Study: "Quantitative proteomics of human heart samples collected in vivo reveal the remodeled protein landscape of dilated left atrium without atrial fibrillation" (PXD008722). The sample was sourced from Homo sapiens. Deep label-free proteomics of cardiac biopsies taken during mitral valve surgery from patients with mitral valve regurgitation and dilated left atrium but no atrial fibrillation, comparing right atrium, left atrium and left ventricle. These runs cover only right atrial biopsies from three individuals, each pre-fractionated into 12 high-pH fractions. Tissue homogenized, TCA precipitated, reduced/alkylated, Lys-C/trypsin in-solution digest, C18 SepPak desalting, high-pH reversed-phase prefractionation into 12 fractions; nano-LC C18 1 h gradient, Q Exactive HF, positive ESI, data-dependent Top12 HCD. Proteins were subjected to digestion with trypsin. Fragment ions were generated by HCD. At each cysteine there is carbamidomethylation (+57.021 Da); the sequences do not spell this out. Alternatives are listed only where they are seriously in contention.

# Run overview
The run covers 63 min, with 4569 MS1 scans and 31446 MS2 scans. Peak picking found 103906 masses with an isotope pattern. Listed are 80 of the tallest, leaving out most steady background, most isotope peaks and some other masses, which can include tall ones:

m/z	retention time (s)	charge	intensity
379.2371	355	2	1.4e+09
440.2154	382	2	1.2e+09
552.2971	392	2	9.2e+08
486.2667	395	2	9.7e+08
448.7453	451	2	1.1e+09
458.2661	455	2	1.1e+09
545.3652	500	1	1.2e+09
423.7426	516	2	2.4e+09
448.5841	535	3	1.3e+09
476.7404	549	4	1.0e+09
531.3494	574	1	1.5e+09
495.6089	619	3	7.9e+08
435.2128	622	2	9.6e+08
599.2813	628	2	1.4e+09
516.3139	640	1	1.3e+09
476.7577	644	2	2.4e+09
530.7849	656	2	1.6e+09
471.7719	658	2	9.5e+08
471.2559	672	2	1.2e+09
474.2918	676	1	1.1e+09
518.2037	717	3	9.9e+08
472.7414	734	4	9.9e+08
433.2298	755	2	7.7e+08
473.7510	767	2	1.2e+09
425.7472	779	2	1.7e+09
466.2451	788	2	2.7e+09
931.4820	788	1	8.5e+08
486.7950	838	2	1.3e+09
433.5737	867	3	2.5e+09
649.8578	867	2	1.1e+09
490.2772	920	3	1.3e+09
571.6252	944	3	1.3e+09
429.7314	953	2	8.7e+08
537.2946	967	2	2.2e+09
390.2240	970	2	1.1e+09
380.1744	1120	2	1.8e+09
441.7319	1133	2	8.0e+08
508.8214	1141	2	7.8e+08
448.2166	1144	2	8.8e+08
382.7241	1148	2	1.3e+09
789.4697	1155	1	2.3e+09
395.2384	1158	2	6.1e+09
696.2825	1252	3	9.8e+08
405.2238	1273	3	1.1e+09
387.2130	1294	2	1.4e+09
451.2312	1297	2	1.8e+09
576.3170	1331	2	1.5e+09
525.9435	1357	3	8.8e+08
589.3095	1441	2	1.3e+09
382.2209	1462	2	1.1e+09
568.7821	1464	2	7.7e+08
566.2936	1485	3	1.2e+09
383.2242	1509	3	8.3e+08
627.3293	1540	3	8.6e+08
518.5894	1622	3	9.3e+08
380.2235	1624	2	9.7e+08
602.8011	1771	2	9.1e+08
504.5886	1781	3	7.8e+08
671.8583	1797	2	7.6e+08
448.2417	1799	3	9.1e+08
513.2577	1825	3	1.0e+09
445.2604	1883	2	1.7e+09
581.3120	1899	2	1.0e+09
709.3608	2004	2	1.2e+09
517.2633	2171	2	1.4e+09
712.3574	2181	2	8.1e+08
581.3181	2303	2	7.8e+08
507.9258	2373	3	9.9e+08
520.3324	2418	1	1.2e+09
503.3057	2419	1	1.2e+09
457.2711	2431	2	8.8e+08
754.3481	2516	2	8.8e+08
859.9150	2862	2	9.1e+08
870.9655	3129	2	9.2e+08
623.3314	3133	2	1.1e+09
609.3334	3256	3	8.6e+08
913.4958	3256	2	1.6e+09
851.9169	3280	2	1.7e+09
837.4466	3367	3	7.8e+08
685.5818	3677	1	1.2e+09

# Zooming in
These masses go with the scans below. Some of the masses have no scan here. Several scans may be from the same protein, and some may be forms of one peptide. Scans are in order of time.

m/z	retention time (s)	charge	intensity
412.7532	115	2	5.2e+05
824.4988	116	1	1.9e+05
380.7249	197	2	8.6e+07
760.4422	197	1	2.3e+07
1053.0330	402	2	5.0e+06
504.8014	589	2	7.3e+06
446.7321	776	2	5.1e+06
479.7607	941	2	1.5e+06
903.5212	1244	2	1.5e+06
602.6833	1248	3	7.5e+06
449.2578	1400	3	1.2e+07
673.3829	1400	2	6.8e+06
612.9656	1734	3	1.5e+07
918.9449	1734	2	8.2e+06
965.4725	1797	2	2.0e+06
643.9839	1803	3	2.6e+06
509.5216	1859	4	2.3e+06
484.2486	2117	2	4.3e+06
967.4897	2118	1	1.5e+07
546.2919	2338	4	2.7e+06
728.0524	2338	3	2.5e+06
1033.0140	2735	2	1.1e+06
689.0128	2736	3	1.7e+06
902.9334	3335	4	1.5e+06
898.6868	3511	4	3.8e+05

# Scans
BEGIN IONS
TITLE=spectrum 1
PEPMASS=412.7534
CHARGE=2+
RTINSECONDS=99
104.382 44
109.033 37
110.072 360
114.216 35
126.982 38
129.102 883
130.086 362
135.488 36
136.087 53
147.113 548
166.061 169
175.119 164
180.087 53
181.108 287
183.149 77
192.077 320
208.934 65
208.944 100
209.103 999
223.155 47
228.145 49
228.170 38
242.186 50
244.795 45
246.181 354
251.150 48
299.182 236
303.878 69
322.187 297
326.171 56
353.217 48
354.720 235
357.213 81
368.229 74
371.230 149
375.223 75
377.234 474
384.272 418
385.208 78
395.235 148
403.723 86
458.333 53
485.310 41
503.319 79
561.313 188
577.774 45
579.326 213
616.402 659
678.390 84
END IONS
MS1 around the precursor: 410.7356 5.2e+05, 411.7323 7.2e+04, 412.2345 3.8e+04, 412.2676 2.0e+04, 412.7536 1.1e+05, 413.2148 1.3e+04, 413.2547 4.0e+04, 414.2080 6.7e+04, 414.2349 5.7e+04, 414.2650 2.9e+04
Peak labels: 147.113 y1 +K; 246.181 y2 +V; 375.223 y3 +Q(+0.98); 503.319 y4 +K; 616.402 y5 +L; 377.234 y6(2+) +H; 209.103 b2 +AH; 322.187 b3 +L; 579.326 b5 +KQ(+0.98); 678.390 b6 +V; 129.102 y1-H2O; 130.086 y1-NH3; 228.170 y2-H2O; 357.213 y3-H2O; 485.310 y4-H2O; 561.313 b5-H2O; 181.108 a2; 223.155 internal-HL-CO; 242.186 internal-LK; 251.150 internal-HL; 371.230 internal-LKQ(+0.98); 110.072 H immonium
Assignment: AHLKQ(+0.98)VK
Assignment confidence: confident
Source protein: Troponin I, cardiac muscle (TNNI3, P19429)

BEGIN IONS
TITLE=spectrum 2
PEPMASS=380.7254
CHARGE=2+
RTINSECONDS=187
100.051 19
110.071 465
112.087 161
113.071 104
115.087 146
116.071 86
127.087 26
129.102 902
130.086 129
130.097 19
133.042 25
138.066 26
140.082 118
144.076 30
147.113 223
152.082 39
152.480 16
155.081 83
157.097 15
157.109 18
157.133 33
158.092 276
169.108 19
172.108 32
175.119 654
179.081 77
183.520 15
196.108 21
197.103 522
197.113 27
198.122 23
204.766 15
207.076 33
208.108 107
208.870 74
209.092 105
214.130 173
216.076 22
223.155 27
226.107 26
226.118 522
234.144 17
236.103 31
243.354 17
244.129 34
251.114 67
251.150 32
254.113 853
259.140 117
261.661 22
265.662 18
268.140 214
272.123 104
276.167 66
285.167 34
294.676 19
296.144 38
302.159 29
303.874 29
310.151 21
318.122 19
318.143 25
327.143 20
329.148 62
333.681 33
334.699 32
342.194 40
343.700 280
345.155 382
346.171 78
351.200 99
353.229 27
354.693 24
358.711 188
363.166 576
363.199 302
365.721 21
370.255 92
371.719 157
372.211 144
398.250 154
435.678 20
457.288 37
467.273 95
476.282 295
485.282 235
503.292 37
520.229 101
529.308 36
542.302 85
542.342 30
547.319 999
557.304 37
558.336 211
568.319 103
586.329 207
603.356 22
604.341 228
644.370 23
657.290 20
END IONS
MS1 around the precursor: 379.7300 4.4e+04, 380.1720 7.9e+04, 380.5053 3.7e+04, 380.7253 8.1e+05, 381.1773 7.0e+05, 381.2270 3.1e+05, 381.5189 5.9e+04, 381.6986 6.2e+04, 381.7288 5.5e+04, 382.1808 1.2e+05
Peak labels: 175.119 y1 +R; 276.167 y2 +T; 363.199 y3 +S; 476.282 y4 +L; 547.319 y5 +A; 214.130 b2 +GR; 285.167 b3 +A; 398.250 b4 +L; 485.282 b5 +S; 586.329 b6 +T; 157.109 y1-H2O; 158.092 y1-NH3; 259.140 y2-NH3; 346.171 y3-NH3; 529.308 y5-H2O; 343.700 y6-NH3(2+); 197.103 b2-NH3; 268.140 b3-NH3; 467.273 b5-H2O; 568.319 b6-H2O; 370.255 a4; 457.288 a5; 558.336 a6; 371.719 precursor-H2O(2+); 372.211 precursor-NH3(2+); 112.087 R-NH3 immonium
Assignment: GRALSTR
Assignment confidence: confident
Source protein: Troponin I, cardiac muscle (TNNI3, P19429)

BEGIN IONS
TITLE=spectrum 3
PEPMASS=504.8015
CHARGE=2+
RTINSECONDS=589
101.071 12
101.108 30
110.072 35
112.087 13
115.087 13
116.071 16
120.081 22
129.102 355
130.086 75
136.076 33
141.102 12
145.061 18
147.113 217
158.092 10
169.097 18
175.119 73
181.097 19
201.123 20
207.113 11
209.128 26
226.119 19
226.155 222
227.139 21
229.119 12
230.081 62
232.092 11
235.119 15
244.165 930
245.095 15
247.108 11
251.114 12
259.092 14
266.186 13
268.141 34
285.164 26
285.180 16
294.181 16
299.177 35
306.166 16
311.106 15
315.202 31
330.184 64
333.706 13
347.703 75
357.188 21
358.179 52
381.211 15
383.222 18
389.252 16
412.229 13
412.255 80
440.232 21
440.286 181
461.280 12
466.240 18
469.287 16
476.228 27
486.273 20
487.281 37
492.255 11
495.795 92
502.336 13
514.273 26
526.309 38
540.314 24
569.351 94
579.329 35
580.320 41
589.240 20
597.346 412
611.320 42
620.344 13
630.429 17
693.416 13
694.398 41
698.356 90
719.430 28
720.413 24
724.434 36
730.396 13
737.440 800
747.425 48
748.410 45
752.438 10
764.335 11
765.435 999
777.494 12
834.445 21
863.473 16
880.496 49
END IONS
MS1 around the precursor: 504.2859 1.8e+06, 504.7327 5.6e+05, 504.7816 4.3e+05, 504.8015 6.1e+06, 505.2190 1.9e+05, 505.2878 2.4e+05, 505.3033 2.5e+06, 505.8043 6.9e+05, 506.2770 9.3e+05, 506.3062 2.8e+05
Peak labels: 147.113 y1 +K; 244.165 y2 +P; 315.202 y3 +A; 412.255 y4 +P; 540.314 y6 +GA; 724.434 y8 +LA; 285.164 b2 +QR; 469.287 b4 +LA; 526.309 b5 +G; 597.346 b6 +A; 299.177 b6(2+); 694.398 b7 +P; 347.703 b7(2+); 765.435 b8 +A; 383.222 b8(2+); 129.102 y1-H2O; 130.086 y1-NH3; 226.155 y2-H2O; 227.139 y2-NH3; 268.141 b2-NH3; 580.320 b6-NH3; 747.425 b8-H2O; 748.410 b8-NH3; 101.071 a1; 569.351 a6; 737.440 a8; 495.795 precursor-H2O(2+); 141.102 internal-AP-CO; 169.097 internal-AP; 226.119 internal-GAP; 101.108 K immonium; 112.087 R-NH3 immonium
Assignment: QRLAGAPAPK
Assignment confidence: confident
Source protein: Glycerol-3-phosphate phosphatase (PGP, A6NDG6)

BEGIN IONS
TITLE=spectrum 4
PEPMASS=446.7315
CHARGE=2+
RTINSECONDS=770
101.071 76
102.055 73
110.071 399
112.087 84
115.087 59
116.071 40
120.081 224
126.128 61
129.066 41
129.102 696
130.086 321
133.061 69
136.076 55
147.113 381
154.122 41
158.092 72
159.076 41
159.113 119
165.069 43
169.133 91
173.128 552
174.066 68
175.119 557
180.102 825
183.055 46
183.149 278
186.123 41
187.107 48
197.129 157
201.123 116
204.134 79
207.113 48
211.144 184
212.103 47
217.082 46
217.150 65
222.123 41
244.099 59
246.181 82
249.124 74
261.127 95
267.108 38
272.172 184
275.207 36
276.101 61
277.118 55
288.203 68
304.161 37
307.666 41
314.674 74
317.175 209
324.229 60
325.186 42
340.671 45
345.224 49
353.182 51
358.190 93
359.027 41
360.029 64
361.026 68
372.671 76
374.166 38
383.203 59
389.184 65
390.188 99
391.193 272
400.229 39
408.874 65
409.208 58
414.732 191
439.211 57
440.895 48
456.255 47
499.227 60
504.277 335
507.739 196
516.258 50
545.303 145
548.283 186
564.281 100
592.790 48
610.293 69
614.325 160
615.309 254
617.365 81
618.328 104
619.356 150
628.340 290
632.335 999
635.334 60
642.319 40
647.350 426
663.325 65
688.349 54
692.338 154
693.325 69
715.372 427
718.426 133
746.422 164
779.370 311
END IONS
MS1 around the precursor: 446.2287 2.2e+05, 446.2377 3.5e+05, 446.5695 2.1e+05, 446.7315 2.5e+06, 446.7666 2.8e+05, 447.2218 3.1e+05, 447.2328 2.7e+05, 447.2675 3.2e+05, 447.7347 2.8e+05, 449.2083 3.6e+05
Peak labels: 175.119 y1 +R; 304.161 y2 +E; 391.193 y3 +S; 504.277 y4 +L; 632.335 y5 +Q; 779.370 y6 +M(+15.99); 390.188 y6(2+); 261.127 b2 +IM(+15.99); 389.184 b3 +Q; 158.092 y1-NH3; 374.166 y3-NH3; 614.325 y5-H2O; 615.309 y5-NH3; 307.666 y5-H2O(2+); 715.372 y6-CH4SO; 358.190 y6-CH4SO(2+); 197.129 b2-CH4SO; 325.186 b3-CH4SO; 414.732 precursor-CH4SO(2+); 101.071 Q immonium; 102.055 E immonium; 112.087 R-NH3 immonium
Assignment: IM(+15.99)QLSER
Assignment confidence: confident
Source protein: Deoxyribonuclease TATDN3 (TATDN3, Q17R31)

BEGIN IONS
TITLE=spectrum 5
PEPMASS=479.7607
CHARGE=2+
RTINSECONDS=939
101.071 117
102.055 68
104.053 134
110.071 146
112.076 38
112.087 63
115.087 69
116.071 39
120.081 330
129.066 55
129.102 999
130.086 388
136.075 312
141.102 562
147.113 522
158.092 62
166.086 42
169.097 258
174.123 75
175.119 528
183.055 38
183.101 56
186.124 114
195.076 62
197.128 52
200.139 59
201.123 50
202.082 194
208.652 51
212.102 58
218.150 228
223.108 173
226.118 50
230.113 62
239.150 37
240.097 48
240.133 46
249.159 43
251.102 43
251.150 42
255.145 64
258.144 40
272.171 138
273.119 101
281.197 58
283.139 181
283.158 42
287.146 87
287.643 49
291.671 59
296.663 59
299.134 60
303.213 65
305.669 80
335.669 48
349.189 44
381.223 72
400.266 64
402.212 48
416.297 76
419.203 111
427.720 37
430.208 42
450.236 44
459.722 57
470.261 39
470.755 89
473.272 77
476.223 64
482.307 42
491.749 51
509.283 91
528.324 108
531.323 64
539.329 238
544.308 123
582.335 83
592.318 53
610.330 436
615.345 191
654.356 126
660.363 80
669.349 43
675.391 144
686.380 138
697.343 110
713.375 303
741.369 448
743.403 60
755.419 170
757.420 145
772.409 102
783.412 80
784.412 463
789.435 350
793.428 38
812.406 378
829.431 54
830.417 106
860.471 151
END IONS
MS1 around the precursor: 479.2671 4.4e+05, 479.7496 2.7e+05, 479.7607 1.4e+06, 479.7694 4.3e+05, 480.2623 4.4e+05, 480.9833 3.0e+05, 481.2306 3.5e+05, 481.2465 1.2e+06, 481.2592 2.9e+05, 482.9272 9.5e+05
Peak labels: 147.113 y1 +K; 218.150 y2 +A; 349.189 y3 +M; 450.236 y4 +T; 381.223 b3 +(-17.03)-QLR; 509.283 b4 +Q; 255.145 b4(2+); 610.330 b5 +T; 305.669 b5(2+); 741.369 b6 +M; 812.406 b7 +A; 129.102 y1-H2O; 130.086 y1-NH3; 200.139 y2-H2O; 201.123 y2-NH3; 592.318 b5-H2O; 296.663 b5-H2O(2+); 197.128 a2; 582.335 a5; 713.375 a6; 784.412 a7; 470.755 precursor-H2O(2+); 101.071 Q immonium; 104.053 M immonium; 112.087 R-NH3 immonium
Assignment: (-17.03)-QLRQTMAK
Assignment confidence: probable
Source protein: Isovaleryl-CoA dehydrogenase, mitochondrial (IVD, P26440)

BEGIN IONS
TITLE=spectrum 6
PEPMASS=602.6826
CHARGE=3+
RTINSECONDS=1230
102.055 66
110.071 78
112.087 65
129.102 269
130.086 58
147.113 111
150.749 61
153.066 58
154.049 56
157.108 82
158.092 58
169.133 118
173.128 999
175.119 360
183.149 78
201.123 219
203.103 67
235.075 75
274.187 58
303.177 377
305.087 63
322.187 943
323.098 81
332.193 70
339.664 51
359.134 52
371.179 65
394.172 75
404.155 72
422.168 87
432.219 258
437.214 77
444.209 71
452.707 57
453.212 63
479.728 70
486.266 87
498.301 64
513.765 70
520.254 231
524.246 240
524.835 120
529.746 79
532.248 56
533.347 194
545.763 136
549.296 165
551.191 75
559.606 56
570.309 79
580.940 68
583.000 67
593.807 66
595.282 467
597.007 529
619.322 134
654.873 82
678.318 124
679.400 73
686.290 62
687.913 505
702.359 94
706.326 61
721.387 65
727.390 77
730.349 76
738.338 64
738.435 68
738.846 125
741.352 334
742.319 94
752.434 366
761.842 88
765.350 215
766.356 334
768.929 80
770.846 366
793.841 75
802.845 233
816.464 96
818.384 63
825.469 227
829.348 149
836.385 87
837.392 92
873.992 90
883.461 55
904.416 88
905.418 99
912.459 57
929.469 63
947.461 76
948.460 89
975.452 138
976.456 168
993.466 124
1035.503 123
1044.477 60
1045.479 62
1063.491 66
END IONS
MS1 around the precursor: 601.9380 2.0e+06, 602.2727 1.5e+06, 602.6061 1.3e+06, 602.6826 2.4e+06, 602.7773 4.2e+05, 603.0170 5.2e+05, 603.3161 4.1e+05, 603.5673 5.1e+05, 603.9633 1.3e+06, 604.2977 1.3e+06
Peak labels: 175.119 y1 +R; 303.177 y2 +Q; 432.219 y3 +E; 741.352 y6 +PPD; 371.179 y6(2+); 654.873 y11(2+); 768.929 y13(2+) +VE; 825.469 y14(2+) +I; 498.301 b4; 533.347 b9(2+); 687.913 b12(2+) +PPD; 752.434 b13(2+) +E; 816.464 b14(2+) +Q; 157.108 y1-H2O; 158.092 y1-NH3; 524.835 b9-NH3(2+); 679.400 b12-NH3(2+); 597.007 precursor-NH3(3+); 102.055 E immonium; 112.087 R-NH3 immonium
Assignment: RIVEGILKRPPDEQR
Assignment confidence: confident
Source protein: Elongin-B (ELOB, Q15370)

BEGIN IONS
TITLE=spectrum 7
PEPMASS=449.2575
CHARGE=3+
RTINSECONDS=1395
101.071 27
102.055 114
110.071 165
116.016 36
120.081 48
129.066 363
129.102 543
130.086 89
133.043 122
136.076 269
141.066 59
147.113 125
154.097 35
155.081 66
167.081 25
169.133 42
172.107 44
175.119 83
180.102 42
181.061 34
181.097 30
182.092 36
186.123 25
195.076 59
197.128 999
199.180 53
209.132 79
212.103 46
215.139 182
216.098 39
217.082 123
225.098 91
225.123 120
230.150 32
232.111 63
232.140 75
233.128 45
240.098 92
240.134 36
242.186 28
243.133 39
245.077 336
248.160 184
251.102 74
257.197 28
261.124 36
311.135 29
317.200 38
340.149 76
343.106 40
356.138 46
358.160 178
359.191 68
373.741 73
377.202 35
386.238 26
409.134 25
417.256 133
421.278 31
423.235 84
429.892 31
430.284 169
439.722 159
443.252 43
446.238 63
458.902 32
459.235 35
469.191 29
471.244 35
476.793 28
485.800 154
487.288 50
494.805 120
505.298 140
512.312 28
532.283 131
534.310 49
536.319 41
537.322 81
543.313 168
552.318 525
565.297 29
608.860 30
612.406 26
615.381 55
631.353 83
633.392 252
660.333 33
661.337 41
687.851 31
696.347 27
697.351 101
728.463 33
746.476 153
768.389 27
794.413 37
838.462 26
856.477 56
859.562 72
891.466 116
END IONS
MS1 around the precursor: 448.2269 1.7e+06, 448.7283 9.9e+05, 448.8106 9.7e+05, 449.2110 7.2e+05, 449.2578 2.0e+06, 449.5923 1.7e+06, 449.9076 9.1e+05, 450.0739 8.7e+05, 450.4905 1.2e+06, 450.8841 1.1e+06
Peak labels: 147.113 y1 +K; 248.160 y2 +T; 377.202 y3 +E; 505.298 y4 +K; 633.392 y5 +K; 317.200 y5(2+); 746.476 y6 +I; 373.741 y6(2+); 859.562 y7 +L; 430.284 y7(2+); 494.805 y8(2+) +E; 552.318 y9(2+) +D; 608.860 y10(2+) +I; 243.133 b2 +EI; 358.160 b3 +D; 129.102 y1-H2O; 130.086 y1-NH3; 230.150 y2-H2O; 359.191 y3-H2O; 180.102 y3-H2O(2+); 487.288 y4-H2O; 615.381 y5-H2O; 728.463 y6-H2O; 421.278 y7-H2O(2+); 485.800 y8-H2O(2+); 543.313 y9-H2O(2+); 225.123 b2-H2O; 340.149 b3-H2O; 469.191 b4-H2O; 102.055 a1; 215.139 a2; 443.252 precursor-H2O(3+); 386.238 internal-KKE; 471.244 internal-IDEL
Assignment: EIDELIKKETK
Assignment confidence: confident
Source protein: Ribosome maturation protein SBDS (SBDS, Q9Y3A5)

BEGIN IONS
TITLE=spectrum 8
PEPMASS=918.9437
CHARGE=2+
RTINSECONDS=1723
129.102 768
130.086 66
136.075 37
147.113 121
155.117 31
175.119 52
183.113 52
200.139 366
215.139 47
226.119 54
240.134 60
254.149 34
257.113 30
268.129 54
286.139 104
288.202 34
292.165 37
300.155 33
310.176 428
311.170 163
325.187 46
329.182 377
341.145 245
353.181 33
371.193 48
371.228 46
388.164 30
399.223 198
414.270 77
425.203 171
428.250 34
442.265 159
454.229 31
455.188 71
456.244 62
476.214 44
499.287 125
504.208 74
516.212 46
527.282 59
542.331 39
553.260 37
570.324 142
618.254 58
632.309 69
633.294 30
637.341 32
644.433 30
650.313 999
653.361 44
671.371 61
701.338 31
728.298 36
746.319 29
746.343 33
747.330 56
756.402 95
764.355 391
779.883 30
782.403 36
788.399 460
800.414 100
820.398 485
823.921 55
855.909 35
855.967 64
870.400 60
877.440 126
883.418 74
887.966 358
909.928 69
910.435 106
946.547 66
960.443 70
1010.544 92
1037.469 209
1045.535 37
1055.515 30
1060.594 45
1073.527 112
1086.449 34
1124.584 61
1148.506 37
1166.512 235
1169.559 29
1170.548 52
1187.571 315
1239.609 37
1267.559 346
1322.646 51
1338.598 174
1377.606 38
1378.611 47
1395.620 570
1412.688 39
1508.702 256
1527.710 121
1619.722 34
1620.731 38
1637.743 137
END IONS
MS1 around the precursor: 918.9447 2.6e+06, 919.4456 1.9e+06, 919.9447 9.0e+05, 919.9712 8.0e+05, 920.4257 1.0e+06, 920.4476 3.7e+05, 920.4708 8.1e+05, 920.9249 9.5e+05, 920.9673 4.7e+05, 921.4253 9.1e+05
Peak labels: 147.113 y1 +K; 310.176 y2 +Y; 425.203 y3 +D; 553.260 y4 +Q; 650.313 y5 +P; 764.355 y6 +N; 877.440 y7 +I; 1037.469 y8 +C; 1166.512 y9 +E; 1267.559 y10 +T; 1338.598 y11 +A; 1395.620 y12 +G; 1508.702 y13 +L; 1637.743 y14 +E; 883.418 y15(2+) +K; 200.139 b2 +AK; 329.182 b3 +E; 442.265 b4 +L; 499.287 b5 +G; 570.324 b6 +A; 671.371 b7 +T; 800.414 b8 +E; 960.443 b9 +C; 1073.527 b10 +I; 1187.571 b11 +N; 1412.688 b13 +PQ; 1527.710 b14 +D; 129.102 y1-H2O; 130.086 y1-NH3; 292.165 y2-H2O; 632.309 y5-H2O; 746.343 y6-H2O; 747.330 y6-NH3; 1148.506 y9-H2O; 1377.606 y12-H2O; 1619.722 y14-H2O; 1620.731 y14-NH3; 183.113 b2-NH3; 311.170 b3-H2O; 653.361 b7-H2O; 782.403 b8-H2O; 1055.515 b10-H2O; 1169.559 b11-H2O; 1170.548 b11-NH3; 414.270 a4; 542.331 a6; 1045.535 a10; 909.928 precursor-H2O(2+); 910.435 precursor-NH3(2+); 226.119 internal-PQ; 300.155 internal-ELG; 325.187 internal-INP; 341.145 internal-PQD; 371.193 internal-ELGA; 371.228 internal-KEL; 388.164 internal-CIN; 428.250 internal-KELG; 455.188 internal-NPQD; 504.208 internal-TECI; 136.075 Y immonium; 1378.611 y12-H2O M+1
Assignment: AKELGATECINPQDYK
Assignment confidence: confident
Source protein: All-trans-retinol dehydrogenase [NAD(+)] ADH1B (ADH1B, P00325) (or a close relative)

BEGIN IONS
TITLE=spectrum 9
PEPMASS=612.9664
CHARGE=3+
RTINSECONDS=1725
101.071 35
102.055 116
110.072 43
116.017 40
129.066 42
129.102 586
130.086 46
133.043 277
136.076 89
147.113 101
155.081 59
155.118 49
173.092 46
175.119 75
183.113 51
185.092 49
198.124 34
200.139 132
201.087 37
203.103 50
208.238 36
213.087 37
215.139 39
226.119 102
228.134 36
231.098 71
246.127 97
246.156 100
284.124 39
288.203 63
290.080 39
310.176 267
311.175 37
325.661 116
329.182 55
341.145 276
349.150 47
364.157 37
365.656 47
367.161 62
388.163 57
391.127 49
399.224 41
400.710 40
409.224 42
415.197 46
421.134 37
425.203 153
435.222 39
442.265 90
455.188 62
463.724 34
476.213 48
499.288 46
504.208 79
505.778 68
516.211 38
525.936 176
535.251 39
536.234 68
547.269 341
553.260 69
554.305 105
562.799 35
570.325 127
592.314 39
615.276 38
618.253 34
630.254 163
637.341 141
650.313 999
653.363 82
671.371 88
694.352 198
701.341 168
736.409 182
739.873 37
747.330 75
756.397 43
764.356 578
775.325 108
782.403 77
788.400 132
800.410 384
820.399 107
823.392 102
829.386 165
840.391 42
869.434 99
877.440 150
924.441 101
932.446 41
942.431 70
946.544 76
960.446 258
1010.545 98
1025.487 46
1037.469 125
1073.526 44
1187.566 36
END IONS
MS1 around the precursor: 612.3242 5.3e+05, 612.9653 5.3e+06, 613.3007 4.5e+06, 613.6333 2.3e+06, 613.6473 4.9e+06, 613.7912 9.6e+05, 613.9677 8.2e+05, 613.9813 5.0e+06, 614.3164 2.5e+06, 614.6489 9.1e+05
Same neutral mass as scan 8, at another charge and at about the same time. Shared peaks include that scan's y1, y2, y3, y4, y5, y6, y7 and y8.
Peak labels: 147.113 y1 +K; 310.176 y2 +Y; 425.203 y3 +D; 553.260 y4 +Q; 650.313 y5 +P; 325.661 y5(2+); 764.356 y6 +N; 877.440 y7 +I; 1037.469 y8 +C; 200.139 b2 +AK; 329.182 b3 +E; 442.265 b4 +L; 499.288 b5 +G; 570.325 b6 +A; 671.371 b7 +T; 800.410 b8 +E; 400.710 b8(2+); 960.446 b9 +C; 1073.526 b10 +I; 1187.566 b11 +N; 129.102 y1-H2O; 130.086 y1-NH3; 535.251 y4-H2O; 536.234 y4-NH3; 747.330 y6-NH3; 183.113 b2-NH3; 653.363 b7-H2O; 782.403 b8-H2O; 942.431 b9-H2O; 932.446 a9; 129.066 internal-GA; 155.081 internal-AT-H2O; 173.092 internal-AT; 198.124 internal-PQ-CO; 203.103 internal-TE-CO; 213.087 internal-TE-H2O; 226.119 internal-PQ; 228.134 internal-IN; 231.098 internal-TE; 290.080 internal-EC; 341.145 internal-PQD; 388.163 internal-CIN; 391.127 internal-TEC; 455.188 internal-NPQD; 504.208 internal-TECI; 101.071 Q immonium; 102.055 E immonium; 133.043 C(cam) immonium; 136.076 Y immonium
Assignment: AKELGATECINPQDYK
Assignment confidence: confident
Source protein: All-trans-retinol dehydrogenase [NAD(+)] ADH1B (ADH1B, P00325) (or a close relative)

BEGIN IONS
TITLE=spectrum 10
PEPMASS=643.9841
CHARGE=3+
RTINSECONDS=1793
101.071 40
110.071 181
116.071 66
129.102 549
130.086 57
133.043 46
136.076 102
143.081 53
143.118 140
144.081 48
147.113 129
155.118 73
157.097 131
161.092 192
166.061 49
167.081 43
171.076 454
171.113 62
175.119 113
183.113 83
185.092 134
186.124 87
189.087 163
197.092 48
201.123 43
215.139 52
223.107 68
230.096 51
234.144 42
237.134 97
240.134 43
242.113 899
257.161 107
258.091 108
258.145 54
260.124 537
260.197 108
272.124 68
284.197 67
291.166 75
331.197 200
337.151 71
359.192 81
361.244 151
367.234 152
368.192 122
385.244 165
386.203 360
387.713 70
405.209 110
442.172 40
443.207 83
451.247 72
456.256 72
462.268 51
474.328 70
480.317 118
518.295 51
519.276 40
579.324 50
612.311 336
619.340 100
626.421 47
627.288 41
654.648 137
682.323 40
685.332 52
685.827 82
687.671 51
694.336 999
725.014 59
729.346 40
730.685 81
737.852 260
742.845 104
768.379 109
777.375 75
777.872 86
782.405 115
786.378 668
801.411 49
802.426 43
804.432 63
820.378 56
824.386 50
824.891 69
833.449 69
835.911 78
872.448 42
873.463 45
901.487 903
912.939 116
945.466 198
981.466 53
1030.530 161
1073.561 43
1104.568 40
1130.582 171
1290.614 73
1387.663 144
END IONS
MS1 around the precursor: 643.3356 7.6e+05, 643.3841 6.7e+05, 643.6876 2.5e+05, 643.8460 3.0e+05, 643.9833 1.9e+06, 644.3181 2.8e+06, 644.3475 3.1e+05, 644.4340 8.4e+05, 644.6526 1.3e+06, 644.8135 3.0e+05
Peak labels: 147.113 y1 +K; 234.144 y2 +S; 291.166 y3 +G; 405.209 y4 +N; 518.295 y5 +L; 619.340 y6 +T; 782.405 y7 +Y; 945.466 y8 +Y; 1073.561 y9 +K; 1130.582 y10 +G; 1290.614 y11 +C; 1387.663 y12 +P; 694.336 y12(2+); 737.852 y13(2+) +S; 786.378 y14(2+) +P; 835.911 y15(2+) +V; 189.087 b2 +TS; 260.124 b3 +A; 359.192 b4 +V; 129.102 y1-H2O; 130.086 y1-NH3; 685.332 y12-H2O(2+); 685.827 y12-NH3(2+); 729.346 y13-NH3(2+); 777.375 y14-H2O(2+); 777.872 y14-NH3(2+); 171.076 b2-H2O; 242.113 b3-H2O; 161.092 a2; 331.197 a4; 143.118 internal-AV-CO; 157.097 internal-PS-CO; 167.081 internal-PS-H2O; 171.113 internal-AV; 185.092 internal-PS; 186.124 internal-GK; 215.139 internal-TL; 230.096 internal-PC-CO; 240.134 internal-SAV-H2O; 258.091 internal-PC; 258.145 internal-SAV; 386.203 internal-TLNG; 442.172 internal-PSPC; 443.207 internal-PCGK; 627.288 internal-PSPCGK; 133.043 C(cam) immonium; 136.076 Y immonium
Assignment: TSAVPSPCGKYYTLNGSK
Assignment confidence: confident
Source protein: Very long-chain specific acyl-CoA dehydrogenase, mitochondrial (ACADVL, P49748)

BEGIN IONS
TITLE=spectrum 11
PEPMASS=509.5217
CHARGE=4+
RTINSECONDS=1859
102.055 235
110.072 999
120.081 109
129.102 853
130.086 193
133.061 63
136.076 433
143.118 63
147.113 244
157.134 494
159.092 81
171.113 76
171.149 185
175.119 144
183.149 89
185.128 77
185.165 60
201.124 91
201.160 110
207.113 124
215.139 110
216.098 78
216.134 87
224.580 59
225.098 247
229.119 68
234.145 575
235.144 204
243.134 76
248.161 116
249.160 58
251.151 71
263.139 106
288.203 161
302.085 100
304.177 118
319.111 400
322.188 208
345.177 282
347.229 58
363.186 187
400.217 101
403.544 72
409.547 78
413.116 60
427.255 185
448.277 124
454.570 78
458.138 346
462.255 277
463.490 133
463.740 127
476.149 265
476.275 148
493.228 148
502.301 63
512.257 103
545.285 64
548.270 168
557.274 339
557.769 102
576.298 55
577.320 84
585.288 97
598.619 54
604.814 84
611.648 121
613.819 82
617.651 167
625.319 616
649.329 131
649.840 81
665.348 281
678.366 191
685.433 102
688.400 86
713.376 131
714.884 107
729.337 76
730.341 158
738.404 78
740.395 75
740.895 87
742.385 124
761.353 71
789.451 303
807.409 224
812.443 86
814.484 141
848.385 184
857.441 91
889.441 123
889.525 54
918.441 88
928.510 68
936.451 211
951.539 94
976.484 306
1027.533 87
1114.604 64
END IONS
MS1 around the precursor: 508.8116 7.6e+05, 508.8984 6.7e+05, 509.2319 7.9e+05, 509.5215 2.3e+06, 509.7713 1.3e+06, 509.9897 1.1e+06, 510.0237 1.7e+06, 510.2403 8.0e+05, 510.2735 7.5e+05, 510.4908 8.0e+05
Peak labels: 147.113 y1 +K; 234.145 y2 +S; 363.186 y3 +E; 462.255 y4 +V; 625.319 y5 +Y; 738.404 y6 +I; 740.395 y13(2+); 857.441 y15(2+) +SF; 617.651 y16(3+) +H; 463.490 y16(4+); 185.128 b2 +AL; 322.188 b3 +H; 585.288 b11(2+); 649.329 b12(2+) +K; 129.102 y1-H2O; 130.086 y1-NH3; 216.134 y2-H2O; 345.177 y3-H2O; 304.177 b3-H2O; 157.134 a2; 102.055 E immonium; 110.072 H immonium; 120.081 F immonium; 136.076 Y immonium; 463.740 y16(4+) M+1; 740.895 y13(2+) M+1
Assignment: ALHSFGIRDGDKIYVESK
Assignment confidence: confident
Source protein: Tubulin-specific chaperone cofactor E-like protein (TBCEL, Q5QJ74)

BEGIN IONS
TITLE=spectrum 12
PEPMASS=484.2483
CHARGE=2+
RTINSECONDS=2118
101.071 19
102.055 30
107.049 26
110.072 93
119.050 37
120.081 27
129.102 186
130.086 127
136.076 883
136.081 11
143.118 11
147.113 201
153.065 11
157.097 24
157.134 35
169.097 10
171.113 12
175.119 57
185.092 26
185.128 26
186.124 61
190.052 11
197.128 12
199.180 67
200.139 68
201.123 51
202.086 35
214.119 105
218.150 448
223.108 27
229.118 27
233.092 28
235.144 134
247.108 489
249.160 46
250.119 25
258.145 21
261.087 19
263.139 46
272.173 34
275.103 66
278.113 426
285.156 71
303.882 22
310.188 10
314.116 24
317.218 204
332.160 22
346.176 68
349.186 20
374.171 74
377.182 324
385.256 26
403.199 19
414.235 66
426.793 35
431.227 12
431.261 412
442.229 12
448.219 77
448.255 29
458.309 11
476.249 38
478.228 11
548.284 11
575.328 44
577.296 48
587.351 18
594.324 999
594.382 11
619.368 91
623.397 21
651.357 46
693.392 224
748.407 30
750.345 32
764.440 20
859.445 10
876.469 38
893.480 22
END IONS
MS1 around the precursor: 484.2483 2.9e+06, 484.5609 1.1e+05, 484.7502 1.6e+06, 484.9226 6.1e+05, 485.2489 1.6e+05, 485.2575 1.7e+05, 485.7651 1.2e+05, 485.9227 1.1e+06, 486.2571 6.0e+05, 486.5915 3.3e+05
Peak labels: 147.113 y1 +K; 218.150 y2 +A; 317.218 y3 +V; 431.261 y4 +N; 594.324 y5 +Y; 693.392 y6 +V; 275.103 b2 +(-17.03)-QY; 374.171 b3 +V; 750.345 b6 +YNV; 129.102 y1-H2O; 130.086 y1-NH3; 200.139 y2-H2O; 201.123 y2-NH3; 414.235 y4-NH3; 577.296 y5-NH3; 247.108 a2; 346.176 a3; 143.118 internal-VA-CO; 171.113 internal-VA; 186.124 internal-NV-CO; 214.119 internal-NV; 235.144 internal-YV-CO; 250.119 internal-YN-CO; 263.139 internal-YV; 278.113 internal-YN; 285.156 internal-NVA; 377.182 internal-VYN; 448.219 internal-YNVA; 476.249 internal-VYNV; 101.071 Q immonium; 136.076 Y immonium
Assignment: (-17.03)-QYVYNVAK
Assignment confidence: confident
Source protein: Isovaleryl-CoA dehydrogenase, mitochondrial (IVD, P26440)

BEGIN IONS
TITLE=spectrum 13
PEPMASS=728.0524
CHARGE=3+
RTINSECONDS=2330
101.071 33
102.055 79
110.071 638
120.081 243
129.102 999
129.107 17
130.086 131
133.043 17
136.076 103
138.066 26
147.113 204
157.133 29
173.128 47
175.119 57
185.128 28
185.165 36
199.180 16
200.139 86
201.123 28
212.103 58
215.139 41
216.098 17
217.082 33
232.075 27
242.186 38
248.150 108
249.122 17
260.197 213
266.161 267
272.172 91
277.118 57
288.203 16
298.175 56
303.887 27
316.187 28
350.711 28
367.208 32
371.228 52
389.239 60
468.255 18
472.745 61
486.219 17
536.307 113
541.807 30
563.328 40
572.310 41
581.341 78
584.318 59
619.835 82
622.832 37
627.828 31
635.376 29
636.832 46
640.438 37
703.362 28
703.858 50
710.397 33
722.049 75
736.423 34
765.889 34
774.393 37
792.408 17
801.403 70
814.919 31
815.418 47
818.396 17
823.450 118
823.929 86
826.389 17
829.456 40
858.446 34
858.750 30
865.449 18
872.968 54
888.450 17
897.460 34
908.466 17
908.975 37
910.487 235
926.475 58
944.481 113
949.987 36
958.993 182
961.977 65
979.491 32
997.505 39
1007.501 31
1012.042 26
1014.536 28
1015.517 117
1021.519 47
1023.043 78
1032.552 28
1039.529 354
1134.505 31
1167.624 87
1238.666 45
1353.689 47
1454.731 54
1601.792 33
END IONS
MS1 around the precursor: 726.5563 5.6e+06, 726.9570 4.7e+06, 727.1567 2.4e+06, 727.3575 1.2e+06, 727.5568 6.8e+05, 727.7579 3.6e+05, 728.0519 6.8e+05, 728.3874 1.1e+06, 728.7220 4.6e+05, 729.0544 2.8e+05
Peak labels: 147.113 y1 +K; 260.197 y2 +L; 389.239 y3 +E; 536.307 y4 +F; 635.376 y5 +V; 736.423 y6 +T; 823.450 y7 +S; 910.487 y8 +S; 1039.529 y9 +E; 1167.624 y10 +K; 584.318 y10(2+); 1238.666 y11 +A; 619.835 y11(2+); 1353.689 y12 +D; 1454.731 y13 +T; 1601.792 y14 +F; 801.403 y14(2+); 908.466 y16(2+) +TI; 958.993 y17(2+) +T; 1023.043 y18(2+) +K; 266.161 b2 +HK; 367.208 b3 +T; 468.255 b4 +T; 581.341 b5 +I; 829.456 b7 +FT; 944.481 b8 +D; 472.745 b8(2+); 1015.517 b9 +A; 572.310 b10(2+) +K; 636.832 b11(2+) +E; 774.393 b14(2+) +SST; 823.929 b15(2+) +V; 897.460 b16(2+) +F; 961.977 b17(2+) +E; 129.102 y1-H2O; 130.086 y1-NH3; 242.186 y2-H2O; 371.228 y3-H2O; 1021.519 y9-H2O; 792.408 y14-H2O(2+); 949.987 y17-H2O(2+); 1014.536 y18-NH3(2+); 248.150 b2-H2O; 563.328 b5-H2O; 710.397 b6-H2O; 926.475 b8-H2O; 997.505 b9-H2O; 627.828 b11-H2O(2+); 814.919 b15-H2O(2+); 888.450 b16-H2O(2+); 722.049 precursor-H2O(3+); 173.128 internal-TV-CO; 200.139 internal-AK; 201.123 internal-TV; 215.139 internal-TI; 217.082 internal-TD; 249.122 internal-FT; 277.118 internal-FE; 298.175 internal-TTI-H2O; 316.187 internal-TTI; 102.055 E immonium; 110.071 H immonium; 120.081 F immonium; 815.418 b15-H2O(2+) M+1; 908.975 y16(2+) M+1
Assignment: HKTTIFTDAKESSTVFELK
Assignment confidence: confident
Source protein: Elongin-B (ELOB, Q15370)

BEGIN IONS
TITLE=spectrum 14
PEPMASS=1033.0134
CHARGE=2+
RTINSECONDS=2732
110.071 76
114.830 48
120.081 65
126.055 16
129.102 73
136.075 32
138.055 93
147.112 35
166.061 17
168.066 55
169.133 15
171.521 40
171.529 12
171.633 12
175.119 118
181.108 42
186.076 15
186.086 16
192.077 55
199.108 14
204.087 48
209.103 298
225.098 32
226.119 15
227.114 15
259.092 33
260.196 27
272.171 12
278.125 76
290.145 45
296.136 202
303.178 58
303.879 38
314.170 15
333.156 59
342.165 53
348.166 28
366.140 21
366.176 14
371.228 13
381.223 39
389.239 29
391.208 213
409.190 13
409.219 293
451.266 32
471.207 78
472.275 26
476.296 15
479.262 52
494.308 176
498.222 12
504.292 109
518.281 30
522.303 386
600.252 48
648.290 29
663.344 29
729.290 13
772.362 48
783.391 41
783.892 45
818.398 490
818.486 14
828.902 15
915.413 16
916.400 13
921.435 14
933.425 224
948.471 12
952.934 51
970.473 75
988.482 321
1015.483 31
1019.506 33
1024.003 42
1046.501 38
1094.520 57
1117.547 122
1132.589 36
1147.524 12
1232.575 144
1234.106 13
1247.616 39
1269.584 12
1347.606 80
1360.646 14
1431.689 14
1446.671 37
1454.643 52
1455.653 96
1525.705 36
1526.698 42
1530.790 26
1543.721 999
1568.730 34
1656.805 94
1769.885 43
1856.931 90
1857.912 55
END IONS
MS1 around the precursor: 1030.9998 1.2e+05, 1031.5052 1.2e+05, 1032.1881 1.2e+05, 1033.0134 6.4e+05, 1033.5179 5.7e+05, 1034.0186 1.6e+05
Peak labels: 175.119 y1 +R; 303.178 y2 +Q; 648.290 y5 +SEE; 818.398 y7 +GL; 933.425 y8 +N(+0.98); 1046.501 y9 +I; 1117.547 y10 +A; 1232.575 y11 +D; 1347.606 y12 +D; 1446.671 y13 +V; 1543.721 y14 +P; 772.362 y14(2+); 1656.805 y15 +L; 828.902 y15(2+); 1769.885 y16 +L; 1856.931 y17 +S; 209.103 b2 +AH; 296.136 b3 +S; 409.219 b4 +L; 522.303 b5 +L; 948.471 b9; 1019.506 b10 +A; 1132.589 b11 +I; 1247.616 b12 +N(+0.98); 915.413 y8-H2O; 916.400 y8-NH3; 1525.705 y14-H2O; 1526.698 y14-NH3; 988.482 y18-H2O(2+); 278.125 b3-H2O; 391.208 b4-H2O; 504.292 b5-H2O; 181.108 a2; 381.223 a4; 494.308 a5; 1024.003 precursor-H2O(2+); 225.098 internal-HS; 259.092 internal-EE; 451.266 internal-HSLL; 498.222 internal-PVDDA; 110.071 H immonium
Assignment: AHSLLPVDDAIN(+0.98)GLSEEQR
Assignment confidence: confident
Source protein: Isovaleryl-CoA dehydrogenase, mitochondrial (IVD, P26440)

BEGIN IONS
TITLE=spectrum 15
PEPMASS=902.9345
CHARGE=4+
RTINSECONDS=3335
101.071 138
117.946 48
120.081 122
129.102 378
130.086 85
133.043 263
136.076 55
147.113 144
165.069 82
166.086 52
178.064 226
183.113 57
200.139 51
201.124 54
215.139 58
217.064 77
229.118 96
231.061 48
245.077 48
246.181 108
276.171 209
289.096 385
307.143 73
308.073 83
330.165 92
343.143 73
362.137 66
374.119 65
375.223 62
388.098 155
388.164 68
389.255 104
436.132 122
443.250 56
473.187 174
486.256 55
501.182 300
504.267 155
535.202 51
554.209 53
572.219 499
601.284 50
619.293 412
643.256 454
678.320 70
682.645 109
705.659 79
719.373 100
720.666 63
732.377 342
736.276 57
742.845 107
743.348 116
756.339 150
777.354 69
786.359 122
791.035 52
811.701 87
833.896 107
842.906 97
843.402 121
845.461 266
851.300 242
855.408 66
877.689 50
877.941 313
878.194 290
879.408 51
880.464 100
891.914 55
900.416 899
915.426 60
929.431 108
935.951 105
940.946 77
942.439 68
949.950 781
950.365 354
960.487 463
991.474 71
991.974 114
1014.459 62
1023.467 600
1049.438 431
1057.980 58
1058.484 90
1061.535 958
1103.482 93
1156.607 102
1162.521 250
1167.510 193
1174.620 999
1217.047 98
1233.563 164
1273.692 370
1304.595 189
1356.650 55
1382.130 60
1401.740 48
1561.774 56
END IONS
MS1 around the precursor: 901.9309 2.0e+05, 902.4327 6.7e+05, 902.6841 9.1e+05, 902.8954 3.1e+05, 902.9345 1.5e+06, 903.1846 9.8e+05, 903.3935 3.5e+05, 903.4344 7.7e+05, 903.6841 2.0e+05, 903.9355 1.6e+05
Peak labels: 147.113 y1 +K; 246.181 y2 +V; 375.223 y3 +E; 504.267 y4 +E; 619.293 y5 +D; 732.377 y6 +I; 845.461 y7 +L; 960.487 y8 +D; 1061.535 y9 +T; 1174.620 y10 +L; 1273.692 y11 +V; 1401.740 y12 +Q; 1561.774 y13 +C; 276.171 b2 +FK; 389.255 b3 +I; 719.373 b6 +TND; 879.408 b7 +C; 678.320 b11(2+); 742.845 b12(2+) +E; 786.359 b13(2+) +S; 842.906 b14(2+) +I; 900.416 b15(2+) +D; 949.950 b16(2+) +V; 1023.467 b17(2+) +M(+15.99); 682.645 b17(3+); 1103.482 b18(2+) +C; 1167.510 b19(2+) +Q; 1217.047 b20(2+) +V; 811.701 b20(3+); 129.102 y1-H2O; 130.086 y1-NH3; 486.256 y4-H2O; 601.284 y5-H2O; 1156.607 y10-H2O; 777.354 b13-H2O(2+); 833.896 b14-H2O(2+); 940.946 b16-H2O(2+); 1014.459 b17-H2O(2+); 183.113 internal-SI-H2O; 201.124 internal-SI; 215.139 internal-IT; 229.118 internal-ID; 245.077 internal-DE; 289.096 internal-CQ; 308.073 internal-M(+15.99)C; 330.165 internal-LES; 362.137 internal-DVM(+15.99); 374.119 internal-DEE; 388.164 internal-CQV; 436.132 internal-M(+15.99)CQ; 443.250 internal-LESI; 473.187 internal-DEEV; 535.202 internal-VM(+15.99)CQ; 101.071 Q immonium; 120.081 F immonium; 133.043 C(cam) immonium; 743.348 b12(2+) M+1; 843.402 b14(2+) M+1
Assignment: FKITNDCPEHLESIDVM(+15.99)CQVLTDLIDEEVK with an M+2 precursor
Assignment confidence: confident
Source protein: Lysophospholipase-like protein 1 (LYPLAL1, Q5VWZ2)

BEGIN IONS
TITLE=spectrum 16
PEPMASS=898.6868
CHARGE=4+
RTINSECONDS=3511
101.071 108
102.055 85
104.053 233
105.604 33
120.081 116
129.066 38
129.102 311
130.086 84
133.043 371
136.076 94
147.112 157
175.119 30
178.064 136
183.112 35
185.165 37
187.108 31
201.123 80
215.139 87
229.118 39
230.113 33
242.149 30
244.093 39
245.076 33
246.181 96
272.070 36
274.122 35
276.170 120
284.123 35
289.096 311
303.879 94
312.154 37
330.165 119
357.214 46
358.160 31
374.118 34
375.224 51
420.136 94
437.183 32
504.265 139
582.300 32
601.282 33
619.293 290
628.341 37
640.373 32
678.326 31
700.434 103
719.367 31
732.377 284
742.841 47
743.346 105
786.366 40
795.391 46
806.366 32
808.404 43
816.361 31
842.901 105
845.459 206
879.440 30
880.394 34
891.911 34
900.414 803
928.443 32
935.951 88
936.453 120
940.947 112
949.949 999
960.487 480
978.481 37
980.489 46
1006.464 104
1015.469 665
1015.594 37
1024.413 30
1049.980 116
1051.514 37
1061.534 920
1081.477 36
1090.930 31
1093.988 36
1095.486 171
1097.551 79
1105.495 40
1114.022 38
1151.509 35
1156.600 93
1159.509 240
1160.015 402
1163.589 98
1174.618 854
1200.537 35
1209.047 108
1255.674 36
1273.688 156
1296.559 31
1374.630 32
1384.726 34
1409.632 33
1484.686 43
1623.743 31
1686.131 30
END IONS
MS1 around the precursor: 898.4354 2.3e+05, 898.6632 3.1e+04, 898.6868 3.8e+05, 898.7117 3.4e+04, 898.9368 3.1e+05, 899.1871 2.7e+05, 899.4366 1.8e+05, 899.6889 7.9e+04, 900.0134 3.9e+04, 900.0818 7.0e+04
Peak labels: 147.112 y1 +K; 246.181 y2 +V; 375.224 y3 +E; 504.265 y4 +E; 619.293 y5 +D; 732.377 y6 +I; 845.459 y7 +L; 960.487 y8 +D; 1061.534 y9 +T; 1174.618 y10 +L; 1273.688 y11 +V; 276.170 b2 +FK; 719.367 b6; 1105.495 b9 +CPE; 678.326 b11(2+) +HL; 1484.686 b12 +E; 742.841 b12(2+); 786.366 b13(2+) +S; 842.901 b14(2+) +I; 900.414 b15(2+) +D; 949.949 b16(2+) +V; 1015.469 b17(2+) +M; 1095.486 b18(2+) +C; 1159.509 b19(2+) +Q; 1209.047 b20(2+) +V; 806.366 b20(3+); 129.102 y1-H2O; 130.086 y1-NH3; 357.214 y3-H2O; 601.282 y5-H2O; 1156.600 y10-H2O; 1255.674 y11-H2O; 628.341 y11-H2O(2+); 1384.726 y12-NH3; 940.947 b16-H2O(2+); 1006.464 b17-H2O(2+); 1200.537 b20-NH3(2+); 183.112 internal-SI-H2O; 201.123 internal-SI; 215.139 internal-IT; 229.118 internal-ID; 245.076 internal-DE; 289.096 internal-CQ; 312.154 internal-LES-H2O; 330.165 internal-LES; 358.160 internal-IDE; 374.118 internal-DEE; 420.136 internal-MCQ; 101.071 Q immonium; 102.055 E immonium; 104.053 M immonium; 120.081 F immonium; 133.043 C(cam) immonium; 743.346 b12(2+) M+1; 1160.015 b19(2+) M+1
Assignment: FKITNDCPEHLESIDVMCQVLTDLIDEEVK with an M+1 precursor
Assignment confidence: confident
Source protein: Lysophospholipase-like protein 1 (LYPLAL1, Q5VWZ2)

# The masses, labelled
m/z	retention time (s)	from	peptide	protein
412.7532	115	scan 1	AHLKQ(+0.98)VK	TNNI3
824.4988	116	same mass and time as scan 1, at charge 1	AHLKQ(+0.98)VK	TNNI3
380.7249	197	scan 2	GRALSTR	TNNI3
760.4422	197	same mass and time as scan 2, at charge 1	GRALSTR	TNNI3
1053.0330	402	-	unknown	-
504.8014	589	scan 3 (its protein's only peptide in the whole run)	QRLAGAPAPK	PGP (rests on one peptide)
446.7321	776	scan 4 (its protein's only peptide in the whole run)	IM(+15.99)QLSER	TATDN3 (rests on one peptide)
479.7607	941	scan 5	(-17.03)-QLRQTMAK	IVD
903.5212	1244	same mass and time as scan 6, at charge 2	RIVEGILKRPPDEQR	ELOB
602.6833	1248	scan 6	RIVEGILKRPPDEQR	ELOB
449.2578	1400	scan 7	EIDELIKKETK	SBDS
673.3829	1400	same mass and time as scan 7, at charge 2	EIDELIKKETK	SBDS
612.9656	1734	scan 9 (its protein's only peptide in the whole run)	AKELGATECINPQDYK	ADH1B (or a close relative) (rests on one peptide)
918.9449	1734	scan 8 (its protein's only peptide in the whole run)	AKELGATECINPQDYK	ADH1B (or a close relative) (rests on one peptide)
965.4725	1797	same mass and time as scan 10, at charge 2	TSAVPSPCGKYYTLNGSK	ACADVL
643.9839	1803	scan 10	TSAVPSPCGKYYTLNGSK	ACADVL
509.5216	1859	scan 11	ALHSFGIRDGDKIYVESK	TBCEL
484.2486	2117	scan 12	(-17.03)-QYVYNVAK	IVD
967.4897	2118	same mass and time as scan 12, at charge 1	(-17.03)-QYVYNVAK	IVD
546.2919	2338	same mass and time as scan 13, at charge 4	HKTTIFTDAKESSTVFELK	ELOB
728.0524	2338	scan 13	HKTTIFTDAKESSTVFELK	ELOB
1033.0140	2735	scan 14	AHSLLPVDDAIN(+0.98)GLSEEQR	IVD
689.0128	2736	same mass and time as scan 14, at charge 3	AHSLLPVDDAIN(+0.98)GLSEEQR	IVD
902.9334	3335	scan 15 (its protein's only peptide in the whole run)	FKITNDCPEHLESIDVM(+15.99)CQVLTDLIDEEVK with an M+2 precursor	LYPLAL1 (rests on one peptide)
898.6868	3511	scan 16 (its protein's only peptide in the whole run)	FKITNDCPEHLESIDVMCQVLTDLIDEEVK with an M+1 precursor	LYPLAL1 (rests on one peptide)

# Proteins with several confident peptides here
- Scans 1 and 2: 2 peptides of Troponin I, cardiac muscle (TNNI3, P19429). These scans cover residues 73-79 and 171-177 of its 210 residues.
- Scans 5, 12 and 14: 3 peptides of Isovaleryl-CoA dehydrogenase, mitochondrial (IVD, P26440). These scans cover residues 32-58 and 341-348 of its 426 residues.
- Scans 6 and 13: 2 peptides of Elongin-B (ELOB, Q15370). These scans cover residues 10-43 of its 118 residues.